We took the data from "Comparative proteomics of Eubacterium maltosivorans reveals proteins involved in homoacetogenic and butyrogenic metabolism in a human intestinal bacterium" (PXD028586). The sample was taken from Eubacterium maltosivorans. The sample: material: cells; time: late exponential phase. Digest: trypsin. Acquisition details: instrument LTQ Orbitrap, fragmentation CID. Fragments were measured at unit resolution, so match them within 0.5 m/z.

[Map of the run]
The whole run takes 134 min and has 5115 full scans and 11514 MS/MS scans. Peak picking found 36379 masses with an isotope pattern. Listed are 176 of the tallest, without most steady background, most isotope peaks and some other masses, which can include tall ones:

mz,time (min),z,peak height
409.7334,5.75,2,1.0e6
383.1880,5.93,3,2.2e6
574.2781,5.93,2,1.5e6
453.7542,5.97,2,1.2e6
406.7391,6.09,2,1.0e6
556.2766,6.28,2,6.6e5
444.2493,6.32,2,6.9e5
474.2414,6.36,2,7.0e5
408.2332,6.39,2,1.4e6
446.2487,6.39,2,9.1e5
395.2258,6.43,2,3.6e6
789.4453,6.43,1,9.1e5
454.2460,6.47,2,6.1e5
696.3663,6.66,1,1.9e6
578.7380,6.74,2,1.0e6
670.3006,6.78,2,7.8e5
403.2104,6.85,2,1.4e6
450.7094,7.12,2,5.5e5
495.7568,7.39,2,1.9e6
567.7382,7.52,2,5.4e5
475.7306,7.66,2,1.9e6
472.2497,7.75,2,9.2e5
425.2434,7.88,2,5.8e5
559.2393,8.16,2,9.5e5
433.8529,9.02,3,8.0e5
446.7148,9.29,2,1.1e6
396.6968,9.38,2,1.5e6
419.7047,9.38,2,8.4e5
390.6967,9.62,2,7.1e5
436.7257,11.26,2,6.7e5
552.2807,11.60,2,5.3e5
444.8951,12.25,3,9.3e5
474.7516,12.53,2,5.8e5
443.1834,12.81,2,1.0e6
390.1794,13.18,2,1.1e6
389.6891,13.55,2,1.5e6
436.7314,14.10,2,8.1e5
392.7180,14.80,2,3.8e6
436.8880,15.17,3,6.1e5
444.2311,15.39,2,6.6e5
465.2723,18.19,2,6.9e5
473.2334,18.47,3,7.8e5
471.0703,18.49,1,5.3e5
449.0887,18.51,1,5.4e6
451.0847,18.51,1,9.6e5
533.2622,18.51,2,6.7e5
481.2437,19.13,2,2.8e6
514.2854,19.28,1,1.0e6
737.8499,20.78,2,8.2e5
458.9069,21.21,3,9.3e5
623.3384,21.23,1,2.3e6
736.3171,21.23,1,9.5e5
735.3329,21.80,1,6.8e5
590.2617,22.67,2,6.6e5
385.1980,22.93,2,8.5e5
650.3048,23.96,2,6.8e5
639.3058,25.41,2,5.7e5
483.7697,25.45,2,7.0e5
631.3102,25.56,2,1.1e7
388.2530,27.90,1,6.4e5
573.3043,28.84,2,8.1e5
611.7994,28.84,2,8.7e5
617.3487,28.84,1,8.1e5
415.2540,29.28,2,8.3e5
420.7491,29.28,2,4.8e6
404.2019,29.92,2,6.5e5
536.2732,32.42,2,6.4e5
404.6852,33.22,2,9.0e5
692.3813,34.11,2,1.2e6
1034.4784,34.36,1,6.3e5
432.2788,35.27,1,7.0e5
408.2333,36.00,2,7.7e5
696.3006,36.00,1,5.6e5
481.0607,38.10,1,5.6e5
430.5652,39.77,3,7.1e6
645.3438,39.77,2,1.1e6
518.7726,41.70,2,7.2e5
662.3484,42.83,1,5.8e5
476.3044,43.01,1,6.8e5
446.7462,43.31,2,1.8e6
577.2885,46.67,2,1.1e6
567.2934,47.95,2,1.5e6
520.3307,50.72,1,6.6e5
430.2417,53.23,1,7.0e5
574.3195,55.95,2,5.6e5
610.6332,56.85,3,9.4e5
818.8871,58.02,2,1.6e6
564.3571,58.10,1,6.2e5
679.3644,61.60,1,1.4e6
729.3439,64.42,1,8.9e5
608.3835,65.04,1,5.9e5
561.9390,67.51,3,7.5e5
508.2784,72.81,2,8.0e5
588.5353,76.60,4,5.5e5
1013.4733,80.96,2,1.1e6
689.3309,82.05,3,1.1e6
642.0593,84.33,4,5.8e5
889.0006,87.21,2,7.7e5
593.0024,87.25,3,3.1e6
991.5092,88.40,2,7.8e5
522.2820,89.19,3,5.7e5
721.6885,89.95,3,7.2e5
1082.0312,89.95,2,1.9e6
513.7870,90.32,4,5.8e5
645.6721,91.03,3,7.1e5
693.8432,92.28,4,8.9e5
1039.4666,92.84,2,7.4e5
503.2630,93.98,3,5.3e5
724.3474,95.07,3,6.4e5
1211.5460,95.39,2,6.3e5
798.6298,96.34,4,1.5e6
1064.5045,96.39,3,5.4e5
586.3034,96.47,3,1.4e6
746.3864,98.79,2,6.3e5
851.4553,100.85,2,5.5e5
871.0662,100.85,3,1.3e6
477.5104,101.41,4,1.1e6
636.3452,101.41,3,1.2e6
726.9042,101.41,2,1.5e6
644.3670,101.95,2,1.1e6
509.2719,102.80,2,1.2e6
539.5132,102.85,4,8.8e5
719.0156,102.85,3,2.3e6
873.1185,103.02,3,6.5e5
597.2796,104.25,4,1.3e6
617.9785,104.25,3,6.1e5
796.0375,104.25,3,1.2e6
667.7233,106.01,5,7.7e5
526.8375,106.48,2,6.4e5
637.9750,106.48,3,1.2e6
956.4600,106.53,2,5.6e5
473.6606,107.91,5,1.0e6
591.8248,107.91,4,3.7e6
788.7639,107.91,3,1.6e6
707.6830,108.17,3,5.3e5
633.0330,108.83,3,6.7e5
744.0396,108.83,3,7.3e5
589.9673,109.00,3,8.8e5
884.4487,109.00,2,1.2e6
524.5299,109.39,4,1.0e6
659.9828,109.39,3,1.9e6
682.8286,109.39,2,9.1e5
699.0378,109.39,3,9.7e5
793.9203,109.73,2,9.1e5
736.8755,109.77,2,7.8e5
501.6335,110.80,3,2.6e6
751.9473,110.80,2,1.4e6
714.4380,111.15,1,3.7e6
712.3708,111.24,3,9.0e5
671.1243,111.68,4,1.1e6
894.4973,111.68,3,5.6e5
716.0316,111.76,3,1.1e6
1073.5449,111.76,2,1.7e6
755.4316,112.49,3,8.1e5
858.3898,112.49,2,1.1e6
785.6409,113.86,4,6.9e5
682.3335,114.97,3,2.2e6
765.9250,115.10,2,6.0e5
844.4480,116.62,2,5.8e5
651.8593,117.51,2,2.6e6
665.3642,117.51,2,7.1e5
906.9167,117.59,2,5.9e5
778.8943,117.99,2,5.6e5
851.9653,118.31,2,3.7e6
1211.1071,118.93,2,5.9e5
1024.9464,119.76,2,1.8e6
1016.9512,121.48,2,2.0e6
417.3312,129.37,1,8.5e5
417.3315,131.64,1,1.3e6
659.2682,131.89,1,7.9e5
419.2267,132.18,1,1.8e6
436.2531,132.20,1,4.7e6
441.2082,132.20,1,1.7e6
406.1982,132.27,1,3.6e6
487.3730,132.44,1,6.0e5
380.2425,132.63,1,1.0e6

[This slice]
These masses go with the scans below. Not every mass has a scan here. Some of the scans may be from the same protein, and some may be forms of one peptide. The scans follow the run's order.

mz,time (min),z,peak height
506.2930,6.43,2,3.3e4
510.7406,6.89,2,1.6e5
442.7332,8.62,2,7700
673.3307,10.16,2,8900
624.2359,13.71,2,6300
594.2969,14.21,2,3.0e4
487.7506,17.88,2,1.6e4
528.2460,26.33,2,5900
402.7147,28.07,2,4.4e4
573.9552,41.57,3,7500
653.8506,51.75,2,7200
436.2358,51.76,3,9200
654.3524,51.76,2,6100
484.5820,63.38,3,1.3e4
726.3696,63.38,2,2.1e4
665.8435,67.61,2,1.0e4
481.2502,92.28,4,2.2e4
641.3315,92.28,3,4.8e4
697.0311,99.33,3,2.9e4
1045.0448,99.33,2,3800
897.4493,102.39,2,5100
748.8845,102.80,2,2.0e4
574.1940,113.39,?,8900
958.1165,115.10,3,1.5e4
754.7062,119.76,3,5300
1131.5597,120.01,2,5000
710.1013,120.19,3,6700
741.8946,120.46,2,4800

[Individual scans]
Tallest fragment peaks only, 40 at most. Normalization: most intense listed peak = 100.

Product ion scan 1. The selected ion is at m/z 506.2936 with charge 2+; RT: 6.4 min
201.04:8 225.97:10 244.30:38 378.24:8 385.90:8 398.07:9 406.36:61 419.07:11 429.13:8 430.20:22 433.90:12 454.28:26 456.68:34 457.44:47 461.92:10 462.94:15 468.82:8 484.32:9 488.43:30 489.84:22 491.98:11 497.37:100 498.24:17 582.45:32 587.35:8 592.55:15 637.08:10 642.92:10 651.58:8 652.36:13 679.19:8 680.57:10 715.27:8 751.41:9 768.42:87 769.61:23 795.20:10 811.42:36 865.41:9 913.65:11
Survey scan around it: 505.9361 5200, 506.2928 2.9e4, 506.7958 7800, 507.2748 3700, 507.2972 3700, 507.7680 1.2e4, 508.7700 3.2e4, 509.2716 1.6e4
Best candidate: VTNDKPIPK (99%)
From: Alcohol dehydrogenase (CPZ25_001295, A0A4P9C3V7)
Marked peaks: b2 (201.04), y2 (244.30), y7++ (406.36), b4 (430.20), y4 (454.28), y8++ (456.68), prec-H2O++ (497.37), y5 (582.45), b7-NH3 (751.41), b7 (768.42), b7 M+1 (769.61), y7 (811.42), b8 (865.41)

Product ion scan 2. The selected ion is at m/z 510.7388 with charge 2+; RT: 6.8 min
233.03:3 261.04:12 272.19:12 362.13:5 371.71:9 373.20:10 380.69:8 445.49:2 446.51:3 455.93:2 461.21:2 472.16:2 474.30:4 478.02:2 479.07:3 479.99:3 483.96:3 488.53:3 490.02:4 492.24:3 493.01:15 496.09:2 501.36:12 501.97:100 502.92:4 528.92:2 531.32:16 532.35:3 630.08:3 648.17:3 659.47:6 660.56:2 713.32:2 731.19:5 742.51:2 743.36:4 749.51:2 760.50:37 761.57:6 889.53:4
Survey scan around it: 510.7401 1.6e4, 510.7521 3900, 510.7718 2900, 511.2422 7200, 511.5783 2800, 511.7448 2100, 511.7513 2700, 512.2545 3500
Best candidate: METQGTTPR (99%)
From: F420-0--gamma-glutamyl ligase (CPZ25_014075, A0A4P9CC25)
Marked peaks: a2 (233.03), b2 (261.04), y2 (272.19), b3 (362.13), y7-H2O++ (371.71), y3 (373.20), y7++ (380.69), b4-H2O (472.16), y4 (474.30), b4 (490.02), prec-H2O++ (501.97), y5 (531.32), y5 M+1 (532.35), b6 (648.17), y6 (659.47), y6 M+1 (660.56), b7-H2O (731.19), y7-H2O (742.51), y7-NH3 (743.36), b7 (749.51), y7 (760.50), y7 M+1 (761.57), y8 (889.53)

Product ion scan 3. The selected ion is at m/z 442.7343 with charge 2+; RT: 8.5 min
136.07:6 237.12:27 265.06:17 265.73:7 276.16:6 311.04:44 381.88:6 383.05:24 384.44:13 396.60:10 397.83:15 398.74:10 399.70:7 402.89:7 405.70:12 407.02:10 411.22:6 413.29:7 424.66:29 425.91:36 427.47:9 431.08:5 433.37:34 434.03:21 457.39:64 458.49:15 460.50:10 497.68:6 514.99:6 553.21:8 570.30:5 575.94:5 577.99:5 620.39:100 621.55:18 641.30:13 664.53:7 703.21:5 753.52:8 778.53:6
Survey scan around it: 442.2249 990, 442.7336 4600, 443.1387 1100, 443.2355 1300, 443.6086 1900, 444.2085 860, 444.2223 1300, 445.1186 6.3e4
Best candidate: TYYPGKR (70%)
From: HAD-IIA family hydrolase (CPZ25_014110, A0A4P9C9Z1), if the peptide is right
Marked peaks: immonium Y (136.07), a2 (237.12), b2 (265.06), y5++ (311.04), b3-NH3 (411.22), prec-H2O++ (433.37), y4 (457.39), y4 M+1 (458.49), y5 (620.39), y5 M+1 (621.55)

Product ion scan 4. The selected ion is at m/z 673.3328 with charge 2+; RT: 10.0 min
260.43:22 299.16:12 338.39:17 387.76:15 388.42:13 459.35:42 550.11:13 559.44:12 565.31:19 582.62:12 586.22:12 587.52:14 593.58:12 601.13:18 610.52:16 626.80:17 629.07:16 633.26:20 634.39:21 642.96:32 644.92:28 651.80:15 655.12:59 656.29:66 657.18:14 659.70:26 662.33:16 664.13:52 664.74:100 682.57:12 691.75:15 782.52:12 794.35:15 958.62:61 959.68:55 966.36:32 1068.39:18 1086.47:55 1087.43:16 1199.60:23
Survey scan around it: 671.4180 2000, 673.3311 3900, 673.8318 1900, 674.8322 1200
Best candidate: NDGTPAKTADDLK (90%)
From: Basic amino acid ABC transporter substrate-binding protein (CPZ25_003260, A0A4V1GLN2)
Marked peaks: y2 (260.43), y6 (662.33), prec-H2O++ (664.74), y9 (958.62), b11 (1086.47), b11 M+1 (1087.43), b12 (1199.60)

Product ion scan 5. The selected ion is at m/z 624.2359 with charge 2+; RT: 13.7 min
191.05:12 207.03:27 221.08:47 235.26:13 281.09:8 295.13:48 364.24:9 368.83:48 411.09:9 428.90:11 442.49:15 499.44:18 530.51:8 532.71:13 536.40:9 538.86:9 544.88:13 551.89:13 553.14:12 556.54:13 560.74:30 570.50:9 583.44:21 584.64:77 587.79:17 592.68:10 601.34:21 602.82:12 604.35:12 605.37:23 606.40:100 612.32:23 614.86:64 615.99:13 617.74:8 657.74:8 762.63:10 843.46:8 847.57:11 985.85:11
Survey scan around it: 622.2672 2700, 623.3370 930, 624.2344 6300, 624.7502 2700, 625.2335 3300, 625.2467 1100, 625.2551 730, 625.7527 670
Best candidate: no reliable match

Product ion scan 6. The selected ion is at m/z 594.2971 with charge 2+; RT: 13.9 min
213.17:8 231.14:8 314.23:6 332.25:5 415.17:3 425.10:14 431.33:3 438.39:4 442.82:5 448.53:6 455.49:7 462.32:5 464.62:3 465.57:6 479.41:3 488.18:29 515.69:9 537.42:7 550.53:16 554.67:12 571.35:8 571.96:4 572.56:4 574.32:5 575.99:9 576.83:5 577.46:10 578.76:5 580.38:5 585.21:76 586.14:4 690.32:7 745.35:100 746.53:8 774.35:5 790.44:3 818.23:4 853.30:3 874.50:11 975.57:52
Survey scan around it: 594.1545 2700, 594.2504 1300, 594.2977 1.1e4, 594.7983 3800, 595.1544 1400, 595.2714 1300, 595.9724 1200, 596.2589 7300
Best candidate: VITEPAEGSER (99%)
From: Uncharacterized protein (CPZ25_017980, A0A4P9CE04)
Marked peaks: b2 (213.17), b3 (314.23), a4 (415.17), b4-H2O (425.10), y4-NH3 (431.33), y9++ (488.18), y5 (577.46), prec-H2O++ (585.21), y7 (745.35), y7 M+1 (746.53), y8 (874.50), y9 (975.57)

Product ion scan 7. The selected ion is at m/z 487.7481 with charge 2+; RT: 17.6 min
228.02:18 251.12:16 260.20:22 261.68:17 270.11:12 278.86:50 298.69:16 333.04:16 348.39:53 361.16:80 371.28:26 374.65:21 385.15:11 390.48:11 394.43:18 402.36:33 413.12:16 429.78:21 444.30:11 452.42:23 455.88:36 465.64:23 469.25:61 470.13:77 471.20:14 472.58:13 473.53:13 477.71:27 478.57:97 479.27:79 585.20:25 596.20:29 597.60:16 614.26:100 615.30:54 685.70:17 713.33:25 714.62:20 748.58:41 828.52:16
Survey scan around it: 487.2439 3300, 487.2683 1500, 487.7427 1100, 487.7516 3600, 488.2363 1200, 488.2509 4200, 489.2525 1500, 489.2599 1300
Best candidate: M[+15.9949]NVPQELK (90%)
From: Glycine cleavage system H protein (gcvH, A0A4P9CAY5)
Marked peaks: y2 (260.20), a3 (333.04), b3 (361.16), y3-H2O (371.28), prec-H2O++ (478.57), y5 (614.26), y6 (713.33), b7 (828.52)

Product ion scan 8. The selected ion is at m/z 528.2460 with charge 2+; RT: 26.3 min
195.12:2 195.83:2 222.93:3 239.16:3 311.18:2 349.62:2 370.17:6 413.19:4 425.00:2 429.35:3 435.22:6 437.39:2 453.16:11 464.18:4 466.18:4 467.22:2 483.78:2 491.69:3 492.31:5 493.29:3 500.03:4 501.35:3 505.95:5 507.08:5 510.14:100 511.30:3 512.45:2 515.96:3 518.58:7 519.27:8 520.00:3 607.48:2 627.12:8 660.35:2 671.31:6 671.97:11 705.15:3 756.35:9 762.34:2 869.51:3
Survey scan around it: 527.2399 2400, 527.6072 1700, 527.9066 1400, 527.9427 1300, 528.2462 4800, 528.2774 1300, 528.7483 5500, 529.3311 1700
Best candidate: DALETYSEK (55%)
From: Farnesyl diphosphate synthase (CPZ25_019295, A0A4P9CEL0), if the peptide is right
Marked peaks: b4 (429.35), y7++ (435.22), y6 (756.35), b7-H2O (762.34), y7 (869.51)

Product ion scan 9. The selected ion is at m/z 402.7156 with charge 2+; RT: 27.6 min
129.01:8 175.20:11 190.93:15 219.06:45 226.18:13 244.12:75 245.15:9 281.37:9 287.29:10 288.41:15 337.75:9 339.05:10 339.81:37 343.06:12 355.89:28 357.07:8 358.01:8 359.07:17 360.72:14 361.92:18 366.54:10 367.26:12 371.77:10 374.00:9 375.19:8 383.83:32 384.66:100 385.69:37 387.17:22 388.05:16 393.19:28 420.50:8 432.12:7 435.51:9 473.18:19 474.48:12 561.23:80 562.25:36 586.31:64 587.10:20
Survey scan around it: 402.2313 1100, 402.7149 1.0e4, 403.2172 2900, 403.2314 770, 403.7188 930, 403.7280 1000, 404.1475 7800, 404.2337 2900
Best candidate: FAINDPK (95%)
From: Alcohol dehydrogenase (CPZ25_001295, A0A4P9C3V7)
Marked peaks: b2 (219.06), y2 (244.12), y3 (359.07), y4 (473.18), b5 (561.23), b5 M+1 (562.25), y5 (586.31)

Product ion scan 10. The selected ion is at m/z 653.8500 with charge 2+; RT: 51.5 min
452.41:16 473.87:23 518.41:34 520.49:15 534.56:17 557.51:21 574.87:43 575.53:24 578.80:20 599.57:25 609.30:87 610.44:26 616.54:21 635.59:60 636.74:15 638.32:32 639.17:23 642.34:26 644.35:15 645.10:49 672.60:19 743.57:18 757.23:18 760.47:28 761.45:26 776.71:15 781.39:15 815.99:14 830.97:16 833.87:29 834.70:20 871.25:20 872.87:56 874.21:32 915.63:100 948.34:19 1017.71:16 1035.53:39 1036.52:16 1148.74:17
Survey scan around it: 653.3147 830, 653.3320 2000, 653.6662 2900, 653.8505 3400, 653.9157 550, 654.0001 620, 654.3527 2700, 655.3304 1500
Best candidate: SAISDYIANKPK (99%)
From: F420-0--gamma-glutamyl ligase (CPZ25_014075, A0A4P9CC25)
Marked peaks: y9++ (518.41), y5 (557.51), y10++ (574.87), prec-H2O++ (645.10), y8 (948.34), y9 (1035.53), y9 M+1 (1036.52), y10 (1148.74)

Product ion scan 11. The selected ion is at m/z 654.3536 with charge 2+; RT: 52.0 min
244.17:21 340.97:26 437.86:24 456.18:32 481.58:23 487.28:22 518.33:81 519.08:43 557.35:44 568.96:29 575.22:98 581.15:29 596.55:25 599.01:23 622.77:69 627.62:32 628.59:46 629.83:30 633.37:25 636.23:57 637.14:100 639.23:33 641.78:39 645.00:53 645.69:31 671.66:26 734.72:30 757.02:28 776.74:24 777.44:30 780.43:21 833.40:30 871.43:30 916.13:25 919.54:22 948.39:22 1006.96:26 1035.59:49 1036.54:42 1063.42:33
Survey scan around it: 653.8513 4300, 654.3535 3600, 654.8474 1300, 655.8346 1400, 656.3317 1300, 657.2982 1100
Best candidate: SAISDYIANKPK isolated at M+1 (99%)
From: F420-0--gamma-glutamyl ligase (CPZ25_014075, A0A4P9CC25)
Marked peaks: y2 or a3 (244.17), b4-H2O (340.97), b5-H2O (456.18), y9++ (518.33), y5 (557.35), y10++ (575.22), b6 (637.14), prec-H2O++ (645.00), y7 (833.40), y8 (948.39), y9 (1035.59), b10 (1063.42)

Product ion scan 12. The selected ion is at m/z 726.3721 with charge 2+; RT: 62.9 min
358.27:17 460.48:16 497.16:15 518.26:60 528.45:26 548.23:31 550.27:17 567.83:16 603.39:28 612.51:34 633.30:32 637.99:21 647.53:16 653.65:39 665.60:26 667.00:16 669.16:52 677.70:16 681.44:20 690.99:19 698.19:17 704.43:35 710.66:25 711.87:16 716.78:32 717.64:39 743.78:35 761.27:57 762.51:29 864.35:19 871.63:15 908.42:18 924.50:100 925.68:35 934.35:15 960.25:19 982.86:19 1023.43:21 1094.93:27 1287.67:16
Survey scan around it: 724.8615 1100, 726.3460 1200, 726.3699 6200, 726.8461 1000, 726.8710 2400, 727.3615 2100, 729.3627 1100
Best candidate: DLEAVYKDGSNLK (99%)
From: Alcohol dehydrogenase (CPZ25_001295, A0A4P9C3V7)
Marked peaks: b3 (358.27), y5 (518.26), b5 (528.45), y10++ (548.23), y11-H2O++ (603.39), y11++ (612.51), y6 (633.30), y12++ (669.16), prec-H2O++ (717.64), y7 (761.27), y8 (924.50), y8 M+1 (925.68), b8 (934.35), y9 (1023.43), b12-H2O (1287.67)

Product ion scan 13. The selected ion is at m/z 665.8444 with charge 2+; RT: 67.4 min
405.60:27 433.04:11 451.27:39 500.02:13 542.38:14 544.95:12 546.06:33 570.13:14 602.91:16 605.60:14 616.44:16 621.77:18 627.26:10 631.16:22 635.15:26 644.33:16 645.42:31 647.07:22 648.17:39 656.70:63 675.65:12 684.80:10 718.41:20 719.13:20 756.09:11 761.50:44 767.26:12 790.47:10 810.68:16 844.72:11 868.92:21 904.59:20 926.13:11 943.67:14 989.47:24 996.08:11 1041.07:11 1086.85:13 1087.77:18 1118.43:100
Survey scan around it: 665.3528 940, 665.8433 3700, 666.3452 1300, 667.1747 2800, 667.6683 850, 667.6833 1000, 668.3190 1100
Best candidate: IVEDINELTER (98%)
From: Alpha/beta hydrolase (CPZ25_019210, A0A4P9CCE6)
Marked peaks: b5 (570.13), prec-H2O++ (656.70), y6 (761.50), y8 (989.47), y9 (1118.43)

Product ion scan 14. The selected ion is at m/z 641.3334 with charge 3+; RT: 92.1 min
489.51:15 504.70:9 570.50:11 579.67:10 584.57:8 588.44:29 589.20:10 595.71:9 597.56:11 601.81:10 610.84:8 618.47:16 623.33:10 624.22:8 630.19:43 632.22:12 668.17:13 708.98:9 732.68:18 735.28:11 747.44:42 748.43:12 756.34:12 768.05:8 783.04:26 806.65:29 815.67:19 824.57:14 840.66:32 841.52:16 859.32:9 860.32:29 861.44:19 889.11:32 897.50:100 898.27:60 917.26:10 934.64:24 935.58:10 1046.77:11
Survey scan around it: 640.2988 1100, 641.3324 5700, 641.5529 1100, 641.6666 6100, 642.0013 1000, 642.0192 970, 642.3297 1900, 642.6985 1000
Best candidate: KNDTEFAQKIEETLQK (99%)
From: Basic amino acid ABC transporter substrate-binding protein (CPZ25_003260, A0A4V1GLN2)
Marked peaks: y4 (489.51), b5 or b10++ (588.44), y5 (618.47), y11++ (668.17), y12++ (732.68), b6 (735.28), y6 (747.44), y6 M+1 (748.43), b13++ (768.05), y13++ (783.04), b7 (806.65), b14-H2O++ (815.67), b14++ (824.57), y14++ (840.66), y15++ (897.50), b8 (934.64), b8 M+1 (935.58)

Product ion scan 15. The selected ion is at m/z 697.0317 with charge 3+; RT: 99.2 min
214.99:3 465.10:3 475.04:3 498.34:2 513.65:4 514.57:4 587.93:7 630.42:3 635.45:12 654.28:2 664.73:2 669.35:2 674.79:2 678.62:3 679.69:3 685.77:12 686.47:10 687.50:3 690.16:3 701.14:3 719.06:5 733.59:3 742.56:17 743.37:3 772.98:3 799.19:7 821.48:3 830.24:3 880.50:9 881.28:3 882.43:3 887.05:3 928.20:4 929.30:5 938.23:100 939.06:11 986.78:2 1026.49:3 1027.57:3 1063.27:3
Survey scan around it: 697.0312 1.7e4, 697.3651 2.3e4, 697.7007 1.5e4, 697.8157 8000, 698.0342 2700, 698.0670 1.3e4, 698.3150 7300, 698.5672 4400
Best candidate: TIDYILTDKPVGQFYTSK (99%)
From: Basic amino acid ABC transporter substrate-binding protein (CPZ25_003260, A0A4V1GLN2)
Marked peaks: b2 (214.99), b4-H2O (475.04), y9++ (513.65), b11++ (630.42), y11++ (635.45), y12++ (685.77), y13++ (742.56), y7 (830.24), y15++ (880.50), y8 (929.30), y16++ (938.23), y9 (1026.49)

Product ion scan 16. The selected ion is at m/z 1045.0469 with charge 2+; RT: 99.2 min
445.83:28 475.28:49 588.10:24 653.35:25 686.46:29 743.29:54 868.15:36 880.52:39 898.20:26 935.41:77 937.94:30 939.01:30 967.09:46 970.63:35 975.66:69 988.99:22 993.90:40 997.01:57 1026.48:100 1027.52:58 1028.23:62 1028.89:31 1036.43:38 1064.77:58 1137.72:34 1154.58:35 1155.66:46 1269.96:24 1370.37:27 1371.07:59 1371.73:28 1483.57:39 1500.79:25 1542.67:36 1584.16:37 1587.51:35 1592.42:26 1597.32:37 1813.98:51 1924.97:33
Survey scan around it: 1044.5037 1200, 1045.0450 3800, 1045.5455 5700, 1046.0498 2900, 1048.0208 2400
The same neutral mass as scan 15, in a different charge state and at about the same time. The peaks in common include that scan's y9, y15++ and y16++.
Best candidate: TIDYILTDKPVGQFYTSK (90%)
From: Basic amino acid ABC transporter substrate-binding protein (CPZ25_003260, A0A4V1GLN2)
Marked peaks: b4-H2O (475.28), b5-H2O (588.10), y15++ (880.52), b8 (935.41), y16++ (937.94), y9 (1026.48), y9 M+1 (1027.52), prec-H2O++ (1036.43), y10 (1154.58), y11 (1269.96), y12 (1370.37), y13 (1483.57), b17-H2O (1924.97)

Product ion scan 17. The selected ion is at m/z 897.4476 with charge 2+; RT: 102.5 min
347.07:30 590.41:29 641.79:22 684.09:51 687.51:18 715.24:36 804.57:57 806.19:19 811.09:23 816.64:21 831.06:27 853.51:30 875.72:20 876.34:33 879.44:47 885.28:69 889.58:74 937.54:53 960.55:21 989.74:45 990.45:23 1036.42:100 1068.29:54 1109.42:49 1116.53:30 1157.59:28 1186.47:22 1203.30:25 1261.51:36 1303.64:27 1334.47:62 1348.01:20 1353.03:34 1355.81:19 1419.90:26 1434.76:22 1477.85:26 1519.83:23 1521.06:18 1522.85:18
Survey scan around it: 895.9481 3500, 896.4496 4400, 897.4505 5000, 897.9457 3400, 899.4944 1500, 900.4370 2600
Best candidate: NDTEFAQKIEETLQK (90%)
From: Basic amino acid ABC transporter substrate-binding protein (CPZ25_003260, A0A4V1GLN2)
Marked peaks: b5-NH3 (590.41), b7 (806.19), y9 (1116.53), y11 (1334.47), b13 (1519.83)

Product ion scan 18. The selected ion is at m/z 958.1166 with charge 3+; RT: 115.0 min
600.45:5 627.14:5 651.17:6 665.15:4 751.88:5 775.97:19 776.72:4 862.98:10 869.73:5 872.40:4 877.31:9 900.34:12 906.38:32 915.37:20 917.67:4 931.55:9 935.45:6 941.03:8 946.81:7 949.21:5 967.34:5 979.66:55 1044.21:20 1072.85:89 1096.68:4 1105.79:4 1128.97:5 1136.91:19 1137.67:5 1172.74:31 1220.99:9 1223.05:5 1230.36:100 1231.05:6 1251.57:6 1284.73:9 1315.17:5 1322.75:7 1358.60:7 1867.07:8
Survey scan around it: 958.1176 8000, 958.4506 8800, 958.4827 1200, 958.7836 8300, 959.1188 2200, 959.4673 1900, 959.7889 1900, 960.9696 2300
Best candidate: GVSGIDAEGEPFYGPEEDKMLFDTIR (90%)
From: UPF0261 family protein (CPZ25_011265, A0A4P9CFC8)
Marked peaks: b7 (600.45), y5 (651.17), y13++ (775.97), y23+++ or y7-H2O (877.31), y24+++ (906.38), b10 (915.37), y16++ (979.66), y17++ (1044.21), y18++ (1072.85), y19++ (1136.91), y20++ (1172.74), y21-H2O++ (1220.99), y21++ (1230.36), y23++ (1315.17), b13 (1322.75), y24++ (1358.60)

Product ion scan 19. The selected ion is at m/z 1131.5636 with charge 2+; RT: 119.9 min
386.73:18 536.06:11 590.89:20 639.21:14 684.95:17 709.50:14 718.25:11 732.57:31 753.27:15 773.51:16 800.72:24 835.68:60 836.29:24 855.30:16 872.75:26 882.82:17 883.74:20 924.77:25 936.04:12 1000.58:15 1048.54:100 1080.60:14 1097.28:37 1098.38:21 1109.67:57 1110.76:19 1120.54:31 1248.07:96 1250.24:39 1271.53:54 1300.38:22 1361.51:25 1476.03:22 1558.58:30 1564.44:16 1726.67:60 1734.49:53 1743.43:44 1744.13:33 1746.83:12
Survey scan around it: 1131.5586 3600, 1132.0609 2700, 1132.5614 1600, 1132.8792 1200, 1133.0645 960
Best candidate: MPADLPIYLISGGSDPVSNMGK (90%)
From: Alpha/beta hydrolase (CPZ25_019210, A0A4P9CCE6)
Marked peaks: y5 (536.06), y7 (732.57), y18++ (924.77), y11 (1048.54), b10-H2O (1109.67), b10-H2O M+1 (1110.76), b12 (1271.53), y14 (1361.51), b17 (1726.67), y17 (1734.49)

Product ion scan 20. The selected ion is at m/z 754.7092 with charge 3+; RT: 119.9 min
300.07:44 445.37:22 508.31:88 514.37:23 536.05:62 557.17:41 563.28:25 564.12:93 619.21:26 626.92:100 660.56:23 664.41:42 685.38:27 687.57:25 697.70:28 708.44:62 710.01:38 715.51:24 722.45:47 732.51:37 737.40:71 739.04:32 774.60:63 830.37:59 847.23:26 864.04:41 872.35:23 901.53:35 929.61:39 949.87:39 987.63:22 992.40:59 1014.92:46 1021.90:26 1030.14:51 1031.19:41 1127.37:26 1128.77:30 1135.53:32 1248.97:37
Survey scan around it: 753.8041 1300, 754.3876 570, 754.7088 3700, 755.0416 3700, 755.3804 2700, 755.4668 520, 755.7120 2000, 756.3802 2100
Best candidate: MPADLPIYLISGGSDPVSNMGK (90%)
From: Alpha/beta hydrolase (CPZ25_019210, A0A4P9CCE6)
Marked peaks: b3 (300.07), y5 (536.05), b14++ (708.44), y7-NH3 (715.51), y7 (732.51), y8 (847.23), b17++ (864.04), b8 (901.53), b20++ (1030.14), y12 (1135.53)

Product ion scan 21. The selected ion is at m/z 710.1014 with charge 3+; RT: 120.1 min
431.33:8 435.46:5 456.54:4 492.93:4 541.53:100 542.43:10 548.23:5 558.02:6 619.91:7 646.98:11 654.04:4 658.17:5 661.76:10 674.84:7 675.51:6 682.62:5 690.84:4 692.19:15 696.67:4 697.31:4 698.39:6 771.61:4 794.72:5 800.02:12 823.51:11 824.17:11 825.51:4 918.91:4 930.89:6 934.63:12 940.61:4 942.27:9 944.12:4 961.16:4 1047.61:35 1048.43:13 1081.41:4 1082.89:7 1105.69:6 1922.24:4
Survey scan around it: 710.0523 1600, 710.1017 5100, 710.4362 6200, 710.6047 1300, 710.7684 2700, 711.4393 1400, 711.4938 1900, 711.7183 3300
Best candidate: GVLNVLKLPIPPSLVGPGMVK (80%)
From: Alcohol dehydrogenase (CPZ25_001295, A0A4P9C3V7), if the peptide is right
Marked peaks: y10++ (492.93), y11++ (541.53), y19+++ (658.17), y16++ (823.51), b9 (934.63), b19++ (942.27), b10 (1047.61), b10 M+1 (1048.43), y11 (1081.41)

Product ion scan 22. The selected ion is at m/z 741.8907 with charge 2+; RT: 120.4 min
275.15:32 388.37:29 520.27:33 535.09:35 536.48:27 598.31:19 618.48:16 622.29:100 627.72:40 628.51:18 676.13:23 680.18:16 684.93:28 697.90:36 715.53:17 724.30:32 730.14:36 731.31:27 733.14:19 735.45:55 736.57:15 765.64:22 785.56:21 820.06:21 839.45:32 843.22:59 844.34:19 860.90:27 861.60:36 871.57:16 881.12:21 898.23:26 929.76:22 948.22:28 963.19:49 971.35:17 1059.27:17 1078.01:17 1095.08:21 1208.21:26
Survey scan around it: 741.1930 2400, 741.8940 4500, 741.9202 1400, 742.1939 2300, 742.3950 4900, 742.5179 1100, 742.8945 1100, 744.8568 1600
Best candidate: EVYQDILSFIQK (99%)
From: Alpha/beta hydrolase (CPZ25_019210, A0A4P9CCE6)
Marked peaks: y2 (275.15), y3 (388.37), b4 (520.27), y4 (535.09), y5 (622.29), y10++ (627.72), prec-H2O++ (733.14), y6 (735.45), y6 M+1 (736.57), b7 (861.60), b8 (948.22), y8 (963.19)

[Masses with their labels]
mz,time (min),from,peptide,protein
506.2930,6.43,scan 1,VTNDKPIPK,Alcohol dehydrogenase (A0A4P9C3V7)
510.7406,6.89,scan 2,METQGTTPR,F420-0--gamma-glutamyl ligase (A0A4P9CC25)
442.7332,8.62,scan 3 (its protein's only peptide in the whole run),TYYPGKR (uncertain),"HAD-IIA family hydrolase (A0A4P9C9Z1), if the peptide is right (rests on one peptide)"
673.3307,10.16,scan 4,NDGTPAKTADDLK,Basic amino acid ABC transporter substrate-binding protein (A0A4V1GLN2)
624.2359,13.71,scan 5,unlabelled,-
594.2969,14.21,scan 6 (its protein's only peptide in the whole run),VITEPAEGSER,Uncharacterized protein (A0A4P9CE04) (rests on one peptide)
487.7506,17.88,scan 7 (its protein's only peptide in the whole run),M[+15.9949]NVPQELK,gcvH (rests on one peptide)
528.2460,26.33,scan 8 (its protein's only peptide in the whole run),DALETYSEK (uncertain),"Farnesyl diphosphate synthase (A0A4P9CEL0), if the peptide is right (rests on one peptide)"
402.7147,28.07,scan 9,FAINDPK,Alcohol dehydrogenase (A0A4P9C3V7)
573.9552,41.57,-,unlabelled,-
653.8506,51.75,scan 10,SAISDYIANKPK,F420-0--gamma-glutamyl ligase (A0A4P9CC25)
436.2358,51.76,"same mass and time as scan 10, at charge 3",SAISDYIANKPK,F420-0--gamma-glutamyl ligase (A0A4P9CC25)
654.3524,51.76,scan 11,SAISDYIANKPK isolated at M+1,F420-0--gamma-glutamyl ligase (A0A4P9CC25)
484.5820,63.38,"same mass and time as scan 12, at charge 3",DLEAVYKDGSNLK,Alcohol dehydrogenase (A0A4P9C3V7)
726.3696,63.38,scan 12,DLEAVYKDGSNLK,Alcohol dehydrogenase (A0A4P9C3V7)
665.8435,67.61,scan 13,IVEDINELTER,Alpha/beta hydrolase (A0A4P9CCE6)
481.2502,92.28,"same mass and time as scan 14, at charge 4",KNDTEFAQKIEETLQK,Basic amino acid ABC transporter substrate-binding protein (A0A4V1GLN2)
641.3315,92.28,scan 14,KNDTEFAQKIEETLQK,Basic amino acid ABC transporter substrate-binding protein (A0A4V1GLN2)
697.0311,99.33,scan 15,TIDYILTDKPVGQFYTSK,Basic amino acid ABC transporter substrate-binding protein (A0A4V1GLN2)
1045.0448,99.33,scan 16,TIDYILTDKPVGQFYTSK,Basic amino acid ABC transporter substrate-binding protein (A0A4V1GLN2)
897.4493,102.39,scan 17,NDTEFAQKIEETLQK,Basic amino acid ABC transporter substrate-binding protein (A0A4V1GLN2)
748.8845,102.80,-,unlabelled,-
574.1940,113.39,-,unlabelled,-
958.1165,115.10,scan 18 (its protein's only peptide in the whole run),GVSGIDAEGEPFYGPEEDKMLFDTIR,UPF0261 family protein (A0A4P9CFC8) (rests on one peptide)
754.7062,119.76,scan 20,MPADLPIYLISGGSDPVSNMGK,Alpha/beta hydrolase (A0A4P9CCE6)
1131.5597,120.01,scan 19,MPADLPIYLISGGSDPVSNMGK,Alpha/beta hydrolase (A0A4P9CCE6)
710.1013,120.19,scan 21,GVLNVLKLPIPPSLVGPGMVK (uncertain),"Alcohol dehydrogenase (A0A4P9C3V7), if the peptide is right"
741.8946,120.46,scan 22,EVYQDILSFIQK,Alpha/beta hydrolase (A0A4P9CCE6)

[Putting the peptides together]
- Scans 1, 9 and 12: 3 peptides of Alcohol dehydrogenase (CPZ25_001295, A0A4P9C3V7). These scans cover residues 128-136, 178-184 and 243-255 of its 405 residues. Scan 21 may belong here too.
- Scans 2, 10 and 11: 2 peptides of F420-0--gamma-glutamyl ligase (CPZ25_014075, A0A4P9CC25). These scans cover residues 336-347 and 354-362 of its 397 residues.
- Scans 4, 14, 15, 16 and 17: 4 peptides of Basic amino acid ABC transporter substrate-binding protein (CPZ25_003260, A0A4V1GLN2). These scans cover residues 131-143, 188-205 and 228-243 of its 273 residues.
- Scans 13, 19, 20 and 22: 3 peptides of Alpha/beta hydrolase (CPZ25_019210, A0A4P9CCE6). These scans cover residues 89-99, 238-259 and 296-307 of its 309 residues.